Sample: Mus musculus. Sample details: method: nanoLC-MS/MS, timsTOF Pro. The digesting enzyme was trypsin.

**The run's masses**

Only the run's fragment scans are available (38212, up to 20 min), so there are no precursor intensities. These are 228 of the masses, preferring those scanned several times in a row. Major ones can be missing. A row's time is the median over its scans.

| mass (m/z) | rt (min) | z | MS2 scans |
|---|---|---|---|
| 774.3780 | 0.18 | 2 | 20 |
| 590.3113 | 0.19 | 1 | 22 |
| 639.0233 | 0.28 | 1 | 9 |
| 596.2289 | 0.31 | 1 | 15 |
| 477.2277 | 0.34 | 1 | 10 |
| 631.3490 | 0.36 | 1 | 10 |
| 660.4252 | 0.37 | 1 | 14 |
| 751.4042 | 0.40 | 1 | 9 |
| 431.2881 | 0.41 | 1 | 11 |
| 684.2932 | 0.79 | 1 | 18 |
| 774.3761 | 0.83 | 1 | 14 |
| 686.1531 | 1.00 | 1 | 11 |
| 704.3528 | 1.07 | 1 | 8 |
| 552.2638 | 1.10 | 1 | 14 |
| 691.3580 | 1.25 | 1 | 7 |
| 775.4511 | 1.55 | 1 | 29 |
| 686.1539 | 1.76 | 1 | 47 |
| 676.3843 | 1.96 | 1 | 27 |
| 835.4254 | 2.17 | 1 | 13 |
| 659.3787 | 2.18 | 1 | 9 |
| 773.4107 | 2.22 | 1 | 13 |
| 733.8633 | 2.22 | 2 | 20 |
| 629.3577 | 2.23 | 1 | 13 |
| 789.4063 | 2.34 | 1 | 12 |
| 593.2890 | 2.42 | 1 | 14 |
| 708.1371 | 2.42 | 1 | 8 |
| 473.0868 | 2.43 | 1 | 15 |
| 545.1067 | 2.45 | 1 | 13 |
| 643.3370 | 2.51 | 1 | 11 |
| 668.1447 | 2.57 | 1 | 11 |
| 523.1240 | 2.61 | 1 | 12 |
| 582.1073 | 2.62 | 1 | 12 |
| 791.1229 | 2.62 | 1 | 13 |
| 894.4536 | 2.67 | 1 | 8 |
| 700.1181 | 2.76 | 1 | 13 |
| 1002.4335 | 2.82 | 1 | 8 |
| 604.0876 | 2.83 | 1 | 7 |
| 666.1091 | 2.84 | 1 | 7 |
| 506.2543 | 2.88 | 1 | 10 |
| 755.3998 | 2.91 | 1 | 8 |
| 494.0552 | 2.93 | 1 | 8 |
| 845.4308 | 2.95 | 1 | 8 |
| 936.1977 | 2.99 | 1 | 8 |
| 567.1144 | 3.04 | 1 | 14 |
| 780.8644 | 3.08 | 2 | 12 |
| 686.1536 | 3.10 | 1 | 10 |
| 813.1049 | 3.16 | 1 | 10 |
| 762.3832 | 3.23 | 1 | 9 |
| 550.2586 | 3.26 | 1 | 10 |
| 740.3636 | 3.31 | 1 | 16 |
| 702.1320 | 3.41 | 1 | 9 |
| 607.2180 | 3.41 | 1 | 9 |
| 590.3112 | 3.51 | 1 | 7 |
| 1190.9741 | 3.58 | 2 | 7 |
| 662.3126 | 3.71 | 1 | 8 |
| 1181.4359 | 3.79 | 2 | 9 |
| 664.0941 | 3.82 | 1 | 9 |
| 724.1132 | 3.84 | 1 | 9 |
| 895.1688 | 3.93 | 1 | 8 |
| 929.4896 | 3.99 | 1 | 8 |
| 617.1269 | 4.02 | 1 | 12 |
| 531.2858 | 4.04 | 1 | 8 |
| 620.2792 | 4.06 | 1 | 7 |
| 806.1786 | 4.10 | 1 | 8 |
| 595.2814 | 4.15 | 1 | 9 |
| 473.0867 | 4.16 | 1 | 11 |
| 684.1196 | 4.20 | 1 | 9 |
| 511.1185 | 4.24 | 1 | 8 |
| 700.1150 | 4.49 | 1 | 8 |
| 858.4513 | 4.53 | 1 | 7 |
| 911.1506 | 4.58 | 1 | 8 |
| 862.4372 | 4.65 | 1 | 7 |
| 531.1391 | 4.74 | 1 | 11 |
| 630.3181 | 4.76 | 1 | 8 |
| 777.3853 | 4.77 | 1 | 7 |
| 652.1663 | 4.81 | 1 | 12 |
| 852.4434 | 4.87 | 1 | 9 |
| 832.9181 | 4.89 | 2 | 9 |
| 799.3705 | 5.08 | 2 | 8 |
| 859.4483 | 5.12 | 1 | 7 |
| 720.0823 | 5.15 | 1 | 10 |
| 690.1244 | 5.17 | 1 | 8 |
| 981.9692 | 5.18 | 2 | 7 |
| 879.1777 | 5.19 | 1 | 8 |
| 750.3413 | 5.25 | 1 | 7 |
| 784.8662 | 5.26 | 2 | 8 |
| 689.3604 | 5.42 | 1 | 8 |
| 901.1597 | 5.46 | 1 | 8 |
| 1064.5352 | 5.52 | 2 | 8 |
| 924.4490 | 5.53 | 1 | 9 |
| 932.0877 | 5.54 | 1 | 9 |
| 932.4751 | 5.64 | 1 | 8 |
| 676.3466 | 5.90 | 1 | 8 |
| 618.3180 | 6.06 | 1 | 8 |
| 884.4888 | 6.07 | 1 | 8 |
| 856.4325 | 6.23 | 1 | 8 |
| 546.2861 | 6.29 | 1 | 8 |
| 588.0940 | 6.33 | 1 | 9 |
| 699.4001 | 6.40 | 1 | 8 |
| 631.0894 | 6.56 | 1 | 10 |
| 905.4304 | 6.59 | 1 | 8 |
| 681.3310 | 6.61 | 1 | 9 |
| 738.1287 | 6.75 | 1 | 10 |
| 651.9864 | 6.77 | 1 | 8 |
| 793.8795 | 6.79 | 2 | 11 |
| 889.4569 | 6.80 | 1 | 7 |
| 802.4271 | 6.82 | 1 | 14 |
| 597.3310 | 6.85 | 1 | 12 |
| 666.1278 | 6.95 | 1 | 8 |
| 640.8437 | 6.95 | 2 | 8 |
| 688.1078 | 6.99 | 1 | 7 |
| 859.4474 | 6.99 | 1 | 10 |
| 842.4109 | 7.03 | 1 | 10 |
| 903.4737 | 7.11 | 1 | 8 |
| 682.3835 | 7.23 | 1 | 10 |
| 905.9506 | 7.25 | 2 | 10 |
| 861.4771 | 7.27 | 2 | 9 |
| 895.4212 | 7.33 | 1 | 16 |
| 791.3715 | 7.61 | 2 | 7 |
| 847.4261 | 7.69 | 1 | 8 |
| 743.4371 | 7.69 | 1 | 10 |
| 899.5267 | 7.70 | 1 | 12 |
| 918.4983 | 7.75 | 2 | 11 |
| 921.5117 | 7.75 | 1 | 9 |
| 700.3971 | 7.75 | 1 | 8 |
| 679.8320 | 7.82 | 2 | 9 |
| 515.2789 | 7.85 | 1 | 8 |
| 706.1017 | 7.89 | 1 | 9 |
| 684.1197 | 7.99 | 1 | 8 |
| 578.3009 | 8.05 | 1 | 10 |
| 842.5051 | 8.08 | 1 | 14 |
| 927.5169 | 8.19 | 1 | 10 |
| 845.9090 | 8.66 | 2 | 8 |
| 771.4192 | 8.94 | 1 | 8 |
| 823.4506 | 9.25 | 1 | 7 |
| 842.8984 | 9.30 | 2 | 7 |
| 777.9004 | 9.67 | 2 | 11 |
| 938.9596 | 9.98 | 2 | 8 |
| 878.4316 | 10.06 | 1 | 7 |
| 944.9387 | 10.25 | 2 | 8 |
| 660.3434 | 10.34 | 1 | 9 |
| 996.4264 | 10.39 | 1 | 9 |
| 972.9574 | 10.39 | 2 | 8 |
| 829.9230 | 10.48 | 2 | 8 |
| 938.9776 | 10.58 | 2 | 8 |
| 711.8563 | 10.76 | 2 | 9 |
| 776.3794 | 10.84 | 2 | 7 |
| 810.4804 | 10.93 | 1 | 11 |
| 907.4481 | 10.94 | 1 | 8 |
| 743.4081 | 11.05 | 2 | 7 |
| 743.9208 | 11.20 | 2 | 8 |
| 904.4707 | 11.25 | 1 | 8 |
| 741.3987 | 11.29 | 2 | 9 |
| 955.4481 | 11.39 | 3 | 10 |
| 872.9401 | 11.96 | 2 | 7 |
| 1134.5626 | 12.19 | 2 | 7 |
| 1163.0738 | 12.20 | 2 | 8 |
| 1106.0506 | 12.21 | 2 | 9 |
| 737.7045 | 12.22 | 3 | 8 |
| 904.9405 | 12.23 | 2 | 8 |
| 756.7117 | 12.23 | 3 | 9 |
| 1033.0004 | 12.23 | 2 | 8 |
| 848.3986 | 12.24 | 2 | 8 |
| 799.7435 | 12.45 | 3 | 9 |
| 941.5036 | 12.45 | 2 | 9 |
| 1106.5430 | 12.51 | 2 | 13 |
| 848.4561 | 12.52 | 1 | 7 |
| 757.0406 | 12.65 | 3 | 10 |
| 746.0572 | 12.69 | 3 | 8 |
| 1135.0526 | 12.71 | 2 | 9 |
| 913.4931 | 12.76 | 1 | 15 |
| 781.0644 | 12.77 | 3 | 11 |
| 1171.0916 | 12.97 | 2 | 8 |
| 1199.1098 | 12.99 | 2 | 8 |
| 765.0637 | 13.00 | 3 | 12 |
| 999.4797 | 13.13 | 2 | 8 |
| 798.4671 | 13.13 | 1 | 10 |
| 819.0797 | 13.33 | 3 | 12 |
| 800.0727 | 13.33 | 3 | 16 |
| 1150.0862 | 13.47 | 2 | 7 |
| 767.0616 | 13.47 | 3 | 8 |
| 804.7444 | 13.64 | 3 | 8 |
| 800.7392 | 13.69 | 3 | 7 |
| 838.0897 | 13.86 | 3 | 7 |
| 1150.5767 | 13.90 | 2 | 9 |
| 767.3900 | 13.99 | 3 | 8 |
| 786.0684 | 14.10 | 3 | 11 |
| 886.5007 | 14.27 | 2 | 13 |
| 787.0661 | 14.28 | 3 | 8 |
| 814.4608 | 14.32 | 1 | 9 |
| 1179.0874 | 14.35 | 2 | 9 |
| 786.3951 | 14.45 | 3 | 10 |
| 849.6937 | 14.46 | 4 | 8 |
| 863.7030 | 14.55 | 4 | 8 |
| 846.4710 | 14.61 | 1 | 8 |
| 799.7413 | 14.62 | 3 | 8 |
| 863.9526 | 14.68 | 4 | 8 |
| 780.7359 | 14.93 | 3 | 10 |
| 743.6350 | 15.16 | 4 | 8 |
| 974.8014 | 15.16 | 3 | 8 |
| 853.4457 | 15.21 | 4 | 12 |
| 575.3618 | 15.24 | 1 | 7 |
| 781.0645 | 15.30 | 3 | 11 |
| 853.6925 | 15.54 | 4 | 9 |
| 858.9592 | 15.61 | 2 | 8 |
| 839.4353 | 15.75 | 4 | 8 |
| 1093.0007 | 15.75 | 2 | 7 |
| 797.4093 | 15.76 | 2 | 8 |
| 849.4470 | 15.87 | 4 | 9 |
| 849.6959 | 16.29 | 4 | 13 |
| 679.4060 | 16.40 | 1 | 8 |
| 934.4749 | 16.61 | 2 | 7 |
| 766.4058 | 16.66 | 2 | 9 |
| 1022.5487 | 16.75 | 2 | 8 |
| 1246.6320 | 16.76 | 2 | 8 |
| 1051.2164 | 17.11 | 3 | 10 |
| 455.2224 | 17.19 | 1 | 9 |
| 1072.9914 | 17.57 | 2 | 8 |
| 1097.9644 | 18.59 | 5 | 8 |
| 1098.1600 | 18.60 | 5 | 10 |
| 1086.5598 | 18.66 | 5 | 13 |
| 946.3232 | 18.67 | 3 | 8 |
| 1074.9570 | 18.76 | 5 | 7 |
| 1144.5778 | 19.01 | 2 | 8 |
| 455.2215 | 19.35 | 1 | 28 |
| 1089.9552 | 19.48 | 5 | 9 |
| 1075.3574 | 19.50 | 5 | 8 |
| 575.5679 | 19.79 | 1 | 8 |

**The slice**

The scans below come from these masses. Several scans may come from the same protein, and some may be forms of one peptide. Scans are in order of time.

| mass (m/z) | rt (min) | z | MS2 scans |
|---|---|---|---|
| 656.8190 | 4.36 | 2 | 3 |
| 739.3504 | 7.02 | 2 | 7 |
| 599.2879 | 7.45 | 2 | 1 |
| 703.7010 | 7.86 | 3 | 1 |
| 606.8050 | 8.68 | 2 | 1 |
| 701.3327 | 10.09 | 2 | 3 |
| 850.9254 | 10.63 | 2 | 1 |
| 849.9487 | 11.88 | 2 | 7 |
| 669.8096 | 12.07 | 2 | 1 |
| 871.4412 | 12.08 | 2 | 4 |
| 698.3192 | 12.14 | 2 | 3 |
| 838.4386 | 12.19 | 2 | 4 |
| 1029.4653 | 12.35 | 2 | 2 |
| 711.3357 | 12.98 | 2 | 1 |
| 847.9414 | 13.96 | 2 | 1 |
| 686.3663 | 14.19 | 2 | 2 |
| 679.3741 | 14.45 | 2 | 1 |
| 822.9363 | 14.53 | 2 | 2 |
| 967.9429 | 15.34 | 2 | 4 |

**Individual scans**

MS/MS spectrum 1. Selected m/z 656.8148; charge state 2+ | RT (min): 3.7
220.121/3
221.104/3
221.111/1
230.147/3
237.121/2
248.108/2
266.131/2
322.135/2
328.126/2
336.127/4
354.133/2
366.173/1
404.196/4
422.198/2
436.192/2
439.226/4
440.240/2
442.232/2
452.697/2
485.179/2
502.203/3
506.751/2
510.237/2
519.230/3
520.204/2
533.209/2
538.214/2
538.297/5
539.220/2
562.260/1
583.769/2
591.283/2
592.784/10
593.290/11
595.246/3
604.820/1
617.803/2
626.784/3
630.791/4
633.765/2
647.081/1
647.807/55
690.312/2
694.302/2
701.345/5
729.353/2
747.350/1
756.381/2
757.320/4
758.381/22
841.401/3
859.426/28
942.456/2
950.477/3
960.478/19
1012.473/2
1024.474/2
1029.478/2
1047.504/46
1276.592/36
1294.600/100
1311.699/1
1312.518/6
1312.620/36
Sequence: QHSTTGYVYTR [99%]
Ions assigned: int. TGY (322.135) | b3-NH3 (336.127) | y3-NH3 (422.198) | b4-H2O (436.192) | y3 (439.226) | b9-H2O^2+ (510.237) | b9^2+ (519.230) | b5-NH3 (538.214) | y4 (538.297) | y10-H2O^2+ (583.769) | y10^2+ (592.784) | y10^2+ isotope (593.290) | b6-NH3 (595.246) | parent-H2O^2+ (647.807) | y5 (701.345) | b7-H2O (757.320) | y6 (758.381) | y7-H2O (841.401) | y7 (859.426) | y8-H2O (942.456) | y8 (960.478) | y9-H2O (1029.478) | y9 (1047.504) | parent (1312.620)

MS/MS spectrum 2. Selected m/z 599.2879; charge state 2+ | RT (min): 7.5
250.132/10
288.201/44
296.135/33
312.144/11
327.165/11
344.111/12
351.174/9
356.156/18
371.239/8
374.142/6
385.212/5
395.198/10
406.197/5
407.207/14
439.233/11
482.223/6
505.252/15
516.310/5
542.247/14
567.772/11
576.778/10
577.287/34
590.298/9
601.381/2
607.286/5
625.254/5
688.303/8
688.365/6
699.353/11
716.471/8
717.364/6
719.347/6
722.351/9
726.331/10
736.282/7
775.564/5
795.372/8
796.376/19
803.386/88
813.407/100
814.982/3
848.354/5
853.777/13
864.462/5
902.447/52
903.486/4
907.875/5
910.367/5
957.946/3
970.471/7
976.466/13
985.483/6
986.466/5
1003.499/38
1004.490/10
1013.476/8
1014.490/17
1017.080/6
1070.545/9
Sequence: [Carbamidomethyl]-HTVDDGLDIR [55%]; H[Carbamidomethyl]TVDDGLDIR [35%]
Ions assigned for the first candidate: y2 (288.201) | b2 (296.135) | y3-H2O (385.212) | b3 (395.198) | y4 (516.310) | parent-H2O^2+ (590.298) | b5 (625.254) | y6 (688.365) | b7 (795.372) | y7 (803.386) | y8 (902.447) | b8 (910.367) | y9-H2O (985.483) | y9-NH3 (986.466) | y9 (1003.499)

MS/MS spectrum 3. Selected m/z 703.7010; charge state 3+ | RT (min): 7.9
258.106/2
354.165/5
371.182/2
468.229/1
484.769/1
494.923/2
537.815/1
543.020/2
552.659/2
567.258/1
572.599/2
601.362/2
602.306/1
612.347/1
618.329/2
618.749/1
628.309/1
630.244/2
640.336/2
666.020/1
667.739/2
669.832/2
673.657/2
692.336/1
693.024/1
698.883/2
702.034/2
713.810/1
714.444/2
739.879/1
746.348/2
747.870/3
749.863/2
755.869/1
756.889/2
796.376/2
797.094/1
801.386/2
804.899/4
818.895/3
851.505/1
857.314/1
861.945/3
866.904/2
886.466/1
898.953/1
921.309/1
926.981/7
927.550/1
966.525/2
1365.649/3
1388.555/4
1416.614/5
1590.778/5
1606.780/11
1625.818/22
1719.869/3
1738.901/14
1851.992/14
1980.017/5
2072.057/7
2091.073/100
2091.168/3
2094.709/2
Sequence: QELINDSTNKDHLNQVIK [90%]
Ions assigned: b2 (258.106) | b3-NH3 (354.165) | y5 (601.362) | y12^2+ (698.883) | y6 (714.444) | b13-NH3^2+ (746.348) | y13-NH3^2+ (747.870) | y14-NH3^2+ (804.899) | y7 (851.505) | b15-H2O^2+ (866.904) | y8 (966.525) | y14 (1625.818) | y15 (1738.901) | y16 (1851.992)

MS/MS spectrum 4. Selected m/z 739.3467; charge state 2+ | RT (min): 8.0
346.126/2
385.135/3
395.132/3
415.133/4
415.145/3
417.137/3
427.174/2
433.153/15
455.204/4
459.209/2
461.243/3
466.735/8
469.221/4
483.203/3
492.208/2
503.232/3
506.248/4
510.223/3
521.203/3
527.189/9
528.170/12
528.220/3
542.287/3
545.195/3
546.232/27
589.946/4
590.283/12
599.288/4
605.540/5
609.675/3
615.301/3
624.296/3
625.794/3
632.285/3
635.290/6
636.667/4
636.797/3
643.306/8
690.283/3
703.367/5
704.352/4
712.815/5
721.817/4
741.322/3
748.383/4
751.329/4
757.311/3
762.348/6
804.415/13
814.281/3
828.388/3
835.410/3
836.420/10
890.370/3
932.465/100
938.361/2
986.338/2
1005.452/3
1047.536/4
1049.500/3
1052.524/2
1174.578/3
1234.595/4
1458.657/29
Sequence: SSEELPSLENTGSK [99%]
Ions assigned: b4-H2O (415.145) | b4 (433.153) | y9^2+ (466.735) | y5 (506.248) | b5-H2O (528.220) | b5 (546.232) | y6 (635.290) | b6 (643.306) | y7 (748.383) | y8 (835.410) | y9 (932.465) | y11 (1174.578)
Likely also present: QDWDQTIETGQR, charge 2, m/z 738.83; its peaks: y4 (461.243) | b4 (545.195) | y5 (590.283) | y6 (703.367) | y7 (804.415)

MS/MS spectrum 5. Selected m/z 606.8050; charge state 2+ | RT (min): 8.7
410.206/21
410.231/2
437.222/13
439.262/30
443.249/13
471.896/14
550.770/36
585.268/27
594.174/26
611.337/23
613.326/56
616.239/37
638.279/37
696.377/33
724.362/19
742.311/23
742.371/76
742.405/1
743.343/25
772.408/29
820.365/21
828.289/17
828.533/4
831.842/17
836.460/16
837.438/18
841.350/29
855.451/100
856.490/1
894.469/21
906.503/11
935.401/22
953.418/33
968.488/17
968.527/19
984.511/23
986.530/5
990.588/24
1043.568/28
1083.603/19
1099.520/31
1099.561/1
Sequence: LDEIEEHSIK [99%]
Ions assigned: y5 (613.326) | y6-H2O (724.362) | y6 (742.371) | y7-H2O (837.438) | y7 (855.451) | b8-H2O (935.401) | b8 (953.418) | y8 (984.511) | y9 (1099.520)

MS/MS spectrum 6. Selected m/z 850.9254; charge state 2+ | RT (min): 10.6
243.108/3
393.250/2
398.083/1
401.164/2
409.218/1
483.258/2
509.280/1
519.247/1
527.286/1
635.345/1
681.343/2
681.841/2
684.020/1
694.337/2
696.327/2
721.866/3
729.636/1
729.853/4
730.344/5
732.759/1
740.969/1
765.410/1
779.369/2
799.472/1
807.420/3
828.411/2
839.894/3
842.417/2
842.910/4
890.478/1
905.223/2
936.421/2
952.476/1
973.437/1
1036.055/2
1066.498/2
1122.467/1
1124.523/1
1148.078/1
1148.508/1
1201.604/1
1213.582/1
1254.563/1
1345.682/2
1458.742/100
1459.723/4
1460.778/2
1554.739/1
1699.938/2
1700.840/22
Sequence: [Carbamidomethyl]-GQPPVVDGELYNEVK [40%]
Ions assigned: b2 (243.108) | int. PPVV (393.250) | int. VDGE (401.164) | b5-NH3 (519.247) | b6 (635.345) | y12^2+ (681.343) | y12^2+ isotope (681.841) | y6 (765.410) | parent-NH3^2+ (842.417) | y9 (1066.498) | y13 (1458.742) | b14 (1554.739) | parent (1700.840)

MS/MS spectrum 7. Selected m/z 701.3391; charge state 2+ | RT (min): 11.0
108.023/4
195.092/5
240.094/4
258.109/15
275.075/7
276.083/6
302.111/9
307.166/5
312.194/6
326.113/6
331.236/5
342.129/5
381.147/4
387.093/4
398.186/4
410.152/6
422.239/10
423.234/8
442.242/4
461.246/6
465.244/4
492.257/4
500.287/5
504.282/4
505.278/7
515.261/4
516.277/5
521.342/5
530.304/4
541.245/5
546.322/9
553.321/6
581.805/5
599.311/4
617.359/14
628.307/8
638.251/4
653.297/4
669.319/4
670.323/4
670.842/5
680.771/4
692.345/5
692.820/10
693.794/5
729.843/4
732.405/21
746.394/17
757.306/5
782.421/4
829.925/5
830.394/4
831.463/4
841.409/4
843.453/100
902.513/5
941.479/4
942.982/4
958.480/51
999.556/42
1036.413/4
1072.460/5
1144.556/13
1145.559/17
Sequence: EQWDPEIIESR [99%]
Ions assigned: b2-H2O (240.094) | b2 (258.109) | int. WD (302.111) | int. DPE (342.129) | y7^2+ (422.239) | y4 (504.282) | y5 (617.359) | y10-NH3^2+ (628.307) | b5-H2O (638.251) | parent-NH3^2+ (692.820) | y6 (746.394) | y7 (843.453) | y8 (958.480) | y9 (1144.556) | y9 isotope (1145.559)

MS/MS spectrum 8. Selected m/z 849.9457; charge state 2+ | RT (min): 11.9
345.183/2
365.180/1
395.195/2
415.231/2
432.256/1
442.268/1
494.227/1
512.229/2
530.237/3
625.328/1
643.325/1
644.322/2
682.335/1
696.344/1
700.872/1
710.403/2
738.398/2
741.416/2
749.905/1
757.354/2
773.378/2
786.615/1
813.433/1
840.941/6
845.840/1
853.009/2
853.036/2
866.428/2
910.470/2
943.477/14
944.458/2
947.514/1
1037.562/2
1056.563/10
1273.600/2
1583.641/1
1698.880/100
Sequence: EAVTEILGIEPDREK [99%]
Ions assigned: y3-NH3 (415.231) | y3 (432.256) | b5-H2O (512.229) | b5 (530.237) | b6 (643.325) | y5 (644.322) | b7-H2O (738.398) | y13^2+ (749.905) | y6 (773.378) | b8 (813.433) | parent-H2O^2+ (840.941) | y8 (943.477) | b10-H2O (1037.562) | y9 (1056.563) | parent (1698.880)

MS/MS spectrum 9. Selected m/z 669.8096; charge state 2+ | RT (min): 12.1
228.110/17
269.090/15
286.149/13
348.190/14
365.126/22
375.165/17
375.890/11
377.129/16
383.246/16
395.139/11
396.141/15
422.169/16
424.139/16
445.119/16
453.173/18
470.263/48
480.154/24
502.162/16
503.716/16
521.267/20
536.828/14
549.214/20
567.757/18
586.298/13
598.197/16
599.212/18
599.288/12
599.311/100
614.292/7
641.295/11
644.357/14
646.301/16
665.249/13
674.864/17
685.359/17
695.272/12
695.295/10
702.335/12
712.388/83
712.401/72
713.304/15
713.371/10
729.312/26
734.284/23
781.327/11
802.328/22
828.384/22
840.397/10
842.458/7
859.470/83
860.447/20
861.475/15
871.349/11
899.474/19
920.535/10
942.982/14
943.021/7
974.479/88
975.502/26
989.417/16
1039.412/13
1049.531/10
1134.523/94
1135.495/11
Sequence: GFC[Carbamidomethyl]DFLESHVK [99%]
Ions assigned: y6-NH3^2+ (348.190) | b3 (365.126) | y3 (383.246) | b4 (480.154) | y9^2+ (567.757) | y5 (599.311) | y10^2+ (641.295) | y6 (712.401) | y7 (859.470) | y8 (974.479) | y9 (1134.523)

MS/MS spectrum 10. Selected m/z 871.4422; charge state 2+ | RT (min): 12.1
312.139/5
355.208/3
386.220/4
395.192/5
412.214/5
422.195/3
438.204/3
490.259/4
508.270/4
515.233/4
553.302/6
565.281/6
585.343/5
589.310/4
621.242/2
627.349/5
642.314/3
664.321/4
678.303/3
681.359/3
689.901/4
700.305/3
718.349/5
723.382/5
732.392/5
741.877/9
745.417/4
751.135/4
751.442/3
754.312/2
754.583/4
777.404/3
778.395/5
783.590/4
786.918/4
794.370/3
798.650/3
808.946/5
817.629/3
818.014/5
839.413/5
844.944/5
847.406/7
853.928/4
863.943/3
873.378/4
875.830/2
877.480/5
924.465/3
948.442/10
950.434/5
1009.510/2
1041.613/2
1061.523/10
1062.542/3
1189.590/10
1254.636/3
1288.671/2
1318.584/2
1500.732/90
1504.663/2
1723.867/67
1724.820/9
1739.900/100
Sequence: QLPDVQLTEEEEAIK [99%]
Ions assigned: b5 (553.302) | y5 (589.310) | b6-NH3 (664.321) | b6 (681.359) | y6 (718.349) | y13-H2O^2+ (741.877) | b7-NH3 (777.404) | y7 (847.406) | b8-H2O (877.480) | y8 (948.442) | y9 (1061.523) | y10 (1189.590) | y11 (1288.671) | y13 (1500.732)

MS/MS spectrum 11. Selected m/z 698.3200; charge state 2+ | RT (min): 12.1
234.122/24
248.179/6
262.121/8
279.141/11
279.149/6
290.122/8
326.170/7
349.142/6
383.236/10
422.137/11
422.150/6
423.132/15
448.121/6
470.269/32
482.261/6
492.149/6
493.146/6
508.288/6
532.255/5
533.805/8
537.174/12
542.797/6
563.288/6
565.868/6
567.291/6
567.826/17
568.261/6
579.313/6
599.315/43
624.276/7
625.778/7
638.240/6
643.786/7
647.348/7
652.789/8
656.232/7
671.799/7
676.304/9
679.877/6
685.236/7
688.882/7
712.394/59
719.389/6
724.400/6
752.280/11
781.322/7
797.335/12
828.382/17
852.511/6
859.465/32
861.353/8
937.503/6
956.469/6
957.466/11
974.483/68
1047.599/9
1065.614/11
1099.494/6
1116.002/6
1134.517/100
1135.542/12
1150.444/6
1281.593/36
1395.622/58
Compared with scan 9, the neutral mass is about 57.02 Da heavier. Shared peaks include that scan's y3, y5, y6, y7, y8 and y9. Shifted by that mass: scan 9's b3 to 422.150, b4 to 537.174.
Sequence: [Carbamidomethyl]-GFC[Carbamidomethyl]DFLESHVK [85%]
Ions assigned: a2 (234.122) | b2 (262.121) | y3 (383.236) | b3 (422.150) | int. FC[Carbamidomethyl]D (423.132) | y4 (470.269) | b4 (537.174) | y5 (599.315) | y6 (712.394) | b6 (797.335) | y7 (859.465) | y8-H2O (956.469) | y8-NH3 (957.466) | y8 (974.483) | y9 (1134.517) | b9 (1150.444) | y10 (1281.593) | parent (1395.622)

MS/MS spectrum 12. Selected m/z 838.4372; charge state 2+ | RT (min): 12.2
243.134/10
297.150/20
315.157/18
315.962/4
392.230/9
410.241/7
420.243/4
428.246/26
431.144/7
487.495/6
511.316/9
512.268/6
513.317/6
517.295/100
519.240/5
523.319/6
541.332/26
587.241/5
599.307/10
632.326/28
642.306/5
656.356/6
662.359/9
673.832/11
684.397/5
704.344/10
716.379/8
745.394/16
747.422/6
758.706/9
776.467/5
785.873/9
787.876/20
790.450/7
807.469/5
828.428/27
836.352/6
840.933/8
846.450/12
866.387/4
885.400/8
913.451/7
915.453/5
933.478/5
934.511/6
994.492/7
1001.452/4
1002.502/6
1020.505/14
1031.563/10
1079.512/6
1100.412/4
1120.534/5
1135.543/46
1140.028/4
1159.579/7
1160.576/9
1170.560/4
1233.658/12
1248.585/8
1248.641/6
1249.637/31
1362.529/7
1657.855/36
Sequence: [Carbamidomethyl]-GSLLIDSSTIDPSVSK [45%]
Ions assigned: b3-H2O (297.150) | b4-H2O (410.241) | y4 (420.243) | b4 (428.246) | y5 (517.295) | b5-H2O (523.319) | b5 (541.332) | y6 (632.326) | b6 (656.356) | y7 (745.394) | y8-H2O (828.428) | y8 (846.450) | b9-H2O (913.451) | y9 (933.478) | y10-H2O (1002.502) | y10 (1020.505) | y11 (1135.543) | b11 (1159.579) | b11 isotope (1160.576) | y12 (1248.641)

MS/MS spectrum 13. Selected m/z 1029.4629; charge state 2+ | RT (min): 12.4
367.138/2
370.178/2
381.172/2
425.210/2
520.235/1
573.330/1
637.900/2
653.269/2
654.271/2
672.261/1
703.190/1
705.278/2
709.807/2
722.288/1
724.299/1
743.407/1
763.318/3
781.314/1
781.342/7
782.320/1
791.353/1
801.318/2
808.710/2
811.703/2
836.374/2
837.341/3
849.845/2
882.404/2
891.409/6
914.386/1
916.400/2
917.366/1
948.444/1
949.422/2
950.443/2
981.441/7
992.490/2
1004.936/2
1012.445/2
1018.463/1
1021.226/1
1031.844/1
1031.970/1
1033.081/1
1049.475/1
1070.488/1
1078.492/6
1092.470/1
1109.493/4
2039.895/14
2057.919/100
Sequence: FETETNNIQSIQDEFDK [90%]
Ions assigned: y4-H2O (520.235) | y5 (653.269) | b6-NH3 (705.278) | b6 (722.288) | y6-H2O (763.318) | y6 (781.342) | y15-H2O^2+ (882.404) | y15^2+ (891.409) | b8 (949.422) | y8 (981.441) | y9-NH3 (1092.470) | y9 (1109.493)

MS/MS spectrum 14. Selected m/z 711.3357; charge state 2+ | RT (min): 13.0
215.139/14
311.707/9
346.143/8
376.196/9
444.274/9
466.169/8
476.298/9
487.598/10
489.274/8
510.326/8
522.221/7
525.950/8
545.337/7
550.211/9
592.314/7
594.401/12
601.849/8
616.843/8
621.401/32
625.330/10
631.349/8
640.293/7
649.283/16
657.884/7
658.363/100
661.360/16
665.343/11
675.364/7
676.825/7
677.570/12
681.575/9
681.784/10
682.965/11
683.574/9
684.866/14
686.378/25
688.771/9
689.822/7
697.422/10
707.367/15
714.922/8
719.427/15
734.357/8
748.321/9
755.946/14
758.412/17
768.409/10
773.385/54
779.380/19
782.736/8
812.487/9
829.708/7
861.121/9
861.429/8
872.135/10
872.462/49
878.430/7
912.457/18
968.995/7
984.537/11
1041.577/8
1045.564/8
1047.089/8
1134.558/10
Sequence: ASEDFVDPWTVR [90%]
Ions assigned: a5 (522.221) | b5 (550.211) | b6 (649.283) | y5 (658.363) | y6 (773.385) | y7 (872.462) | y9 (1134.558)

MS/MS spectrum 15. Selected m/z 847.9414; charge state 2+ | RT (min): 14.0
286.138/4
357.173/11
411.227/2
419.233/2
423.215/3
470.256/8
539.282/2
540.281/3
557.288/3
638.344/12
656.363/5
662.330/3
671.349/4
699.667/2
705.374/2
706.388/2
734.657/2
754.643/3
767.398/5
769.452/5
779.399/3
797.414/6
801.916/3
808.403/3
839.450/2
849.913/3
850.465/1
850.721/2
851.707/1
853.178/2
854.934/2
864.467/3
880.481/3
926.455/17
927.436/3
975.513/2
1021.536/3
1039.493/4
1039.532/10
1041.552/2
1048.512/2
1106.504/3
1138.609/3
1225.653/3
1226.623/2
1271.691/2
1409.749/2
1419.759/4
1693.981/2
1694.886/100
Sequence: [Carbamidomethyl]-VEALSVLEEHIAAEK [35%]
Ions assigned: b2 (286.138) | b3 (357.173) | b4 (470.256) | b5-H2O (539.282) | b5 (557.288) | b6-H2O (638.344) | b6 (656.363) | y13^2+ (705.374) | b7 (769.452) | y7-H2O (779.399) | y7 (797.414) | parent-NH3^2+ (839.450) | b8-H2O (880.481) | y8 (926.455) | y9-H2O (1021.536) | y9 (1039.532) | y10 (1138.609) | y11 (1225.653) | y13 (1409.749) | b13 (1419.759) | parent (1694.886)

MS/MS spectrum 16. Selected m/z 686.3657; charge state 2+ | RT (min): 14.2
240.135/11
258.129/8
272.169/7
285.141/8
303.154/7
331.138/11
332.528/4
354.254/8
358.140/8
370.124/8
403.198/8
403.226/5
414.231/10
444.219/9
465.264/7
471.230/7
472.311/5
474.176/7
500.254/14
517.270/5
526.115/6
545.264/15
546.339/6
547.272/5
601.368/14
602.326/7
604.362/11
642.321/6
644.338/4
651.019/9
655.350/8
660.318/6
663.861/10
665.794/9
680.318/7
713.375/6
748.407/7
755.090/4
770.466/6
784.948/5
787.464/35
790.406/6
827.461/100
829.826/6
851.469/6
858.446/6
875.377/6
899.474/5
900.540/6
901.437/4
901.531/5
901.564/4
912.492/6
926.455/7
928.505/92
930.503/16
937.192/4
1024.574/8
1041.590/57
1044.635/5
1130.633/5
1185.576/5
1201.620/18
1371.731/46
Sequence: [Carbamidomethyl]-LC[Carbamidomethyl]ITPEELIAR [85%]
Ions assigned: a2 (303.154) | b2 (331.138) | y7^2+ (414.231) | b3 (444.219) | b4 (545.264) | y5 (601.368) | b5 (642.321) | y6-NH3 (713.375) | y7 (827.461) | y8 (928.505) | y9-NH3 (1024.574) | y9 (1041.590) | y10 (1201.620) | parent (1371.731)

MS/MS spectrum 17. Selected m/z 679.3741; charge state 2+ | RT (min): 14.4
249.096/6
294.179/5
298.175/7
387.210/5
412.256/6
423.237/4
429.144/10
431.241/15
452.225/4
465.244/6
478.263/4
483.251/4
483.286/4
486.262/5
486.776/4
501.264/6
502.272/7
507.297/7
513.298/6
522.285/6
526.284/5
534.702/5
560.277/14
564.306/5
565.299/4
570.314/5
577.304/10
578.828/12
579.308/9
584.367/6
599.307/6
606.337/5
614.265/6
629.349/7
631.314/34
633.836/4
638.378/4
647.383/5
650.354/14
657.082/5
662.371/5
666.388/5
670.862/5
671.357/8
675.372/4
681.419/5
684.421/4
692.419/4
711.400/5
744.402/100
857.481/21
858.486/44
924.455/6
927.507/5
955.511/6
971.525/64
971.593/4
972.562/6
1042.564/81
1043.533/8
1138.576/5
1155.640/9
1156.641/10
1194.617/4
Sequence: TTLANLIAEHFK [99%]
Ions assigned: y2 (294.179) | b3-H2O (298.175) | int. LANL (412.256) | y3 (431.241) | b5-H2O (483.251) | y8^2+ (486.262) | b5 (501.264) | y4 (560.277) | y5 (631.314) | parent-NH3^2+ (670.862) | y6 (744.402) | y7 (857.481) | b9 (927.507) | y8 (971.525) | y9 (1042.564) | y10 (1155.640) | y10 isotope (1156.641) | b11-NH3 (1194.617)

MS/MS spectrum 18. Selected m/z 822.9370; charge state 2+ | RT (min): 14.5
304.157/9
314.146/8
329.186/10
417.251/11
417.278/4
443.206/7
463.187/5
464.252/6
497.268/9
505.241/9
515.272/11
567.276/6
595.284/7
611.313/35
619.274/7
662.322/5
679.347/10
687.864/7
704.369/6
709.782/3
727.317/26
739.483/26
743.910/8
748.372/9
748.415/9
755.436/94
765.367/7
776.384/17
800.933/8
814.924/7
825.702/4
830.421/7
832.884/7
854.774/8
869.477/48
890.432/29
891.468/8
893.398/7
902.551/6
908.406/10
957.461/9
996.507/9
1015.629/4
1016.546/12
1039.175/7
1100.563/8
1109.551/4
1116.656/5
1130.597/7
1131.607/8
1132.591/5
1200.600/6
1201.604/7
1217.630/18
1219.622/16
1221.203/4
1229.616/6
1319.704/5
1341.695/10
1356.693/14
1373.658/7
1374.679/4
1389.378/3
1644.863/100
Sequence: [Carbamidomethyl]-TIGVSNFNPLQIER [85%]
Ions assigned: y2 (304.157) | b3 (329.186) | y3 (417.251) | int. SNFN (463.187) | b5-H2O (497.268) | b5 (515.272) | b6-H2O (611.313) | y13^2+ (743.910) | y6 (755.436) | b7 (776.384) | y7 (869.477) | b8 (890.432) | y8 (1016.546) | b10 (1100.563) | y9 (1130.597) | y9 isotope (1131.607) | y10-NH3 (1200.600) | y10-NH3 isotope (1201.604) | y10 (1217.630) | b12 (1341.695) | y12-NH3 (1356.693) | parent (1644.863)

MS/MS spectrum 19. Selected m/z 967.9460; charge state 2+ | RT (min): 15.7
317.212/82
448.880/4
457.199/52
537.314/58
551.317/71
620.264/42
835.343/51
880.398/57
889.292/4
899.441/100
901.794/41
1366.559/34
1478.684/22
Sequence: [Carbamidomethyl]-DGNIYSGAADYTVSFLGK [40%]
Ions assigned: y3 (317.212) | b4 (457.199) | y5 (551.317) | b5 (620.264) | b8 (835.343) | b13-H2O (1366.559) | y14 (1478.684)

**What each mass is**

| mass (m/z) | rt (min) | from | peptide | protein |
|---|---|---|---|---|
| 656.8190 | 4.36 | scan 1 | QHSTTGYVYTR | Ak9 |
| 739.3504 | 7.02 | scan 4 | SSEELPSLENTGSK | Ak9 |
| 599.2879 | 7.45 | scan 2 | [Carbamidomethyl]-HTVDDGLDIR (site uncertain) | Cand1 |
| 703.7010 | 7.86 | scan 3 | QELINDSTNKDHLNQVIK | Pdilt |
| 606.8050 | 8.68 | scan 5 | LDEIEEHSIK | Septin2 |
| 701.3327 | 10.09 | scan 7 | EQWDPEIIESR | Ak9 |
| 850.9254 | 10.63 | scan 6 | [Carbamidomethyl]-GQPPVVDGELYNEVK (only a guess) | Nudc, if the peptide is right |
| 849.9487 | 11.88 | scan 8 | EAVTEILGIEPDREK | Tsn |
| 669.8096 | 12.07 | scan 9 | GFC[Carbamidomethyl]DFLESHVK | Pdilt |
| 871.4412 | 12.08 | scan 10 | QLPDVQLTEEEEAIK | Ak9 |
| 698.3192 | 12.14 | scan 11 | [Carbamidomethyl]-GFC[Carbamidomethyl]DFLESHVK | Pdilt |
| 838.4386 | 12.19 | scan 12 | [Carbamidomethyl]-GSLLIDSSTIDPSVSK (only a guess) | Hibadh, if the peptide is right |
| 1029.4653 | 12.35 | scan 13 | FETETNNIQSIQDEFDK | Ak9 |
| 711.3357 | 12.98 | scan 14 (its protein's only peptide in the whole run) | ASEDFVDPWTVR | Wars1 (rests on one peptide) |
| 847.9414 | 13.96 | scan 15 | [Carbamidomethyl]-VEALSVLEEHIAAEK (only a guess) | Ak9, if the peptide is right |
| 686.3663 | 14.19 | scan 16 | [Carbamidomethyl]-LC[Carbamidomethyl]ITPEELIAR | Ak9 |
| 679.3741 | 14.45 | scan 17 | TTLANLIAEHFK | Ak9 |
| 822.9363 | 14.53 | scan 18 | [Carbamidomethyl]-TIGVSNFNPLQIER | Akr1b1 |
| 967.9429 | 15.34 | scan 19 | [Carbamidomethyl]-DGNIYSGAADYTVSFLGK (only a guess) | Ak9, if the peptide is right |

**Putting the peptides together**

- Scans 1, 4, 7, 10, 13, 16 and 17: 7 peptides of Adenylate kinase 9 (Ak9, G3UYQ4). These scans cover residues 164-185, 406-417, 491-504, 1059-1073, 1254-1270 and 1608-1618 of its 1894 residues. Scans 15 and 19 may belong here too.
- Scans 3, 9 and 11: 2 peptides of Protein disulfide-isomerase-like protein of the testis (Pdilt, Q9DAN1). These scans cover residues 231-248 and 481-491 of its 588 residues.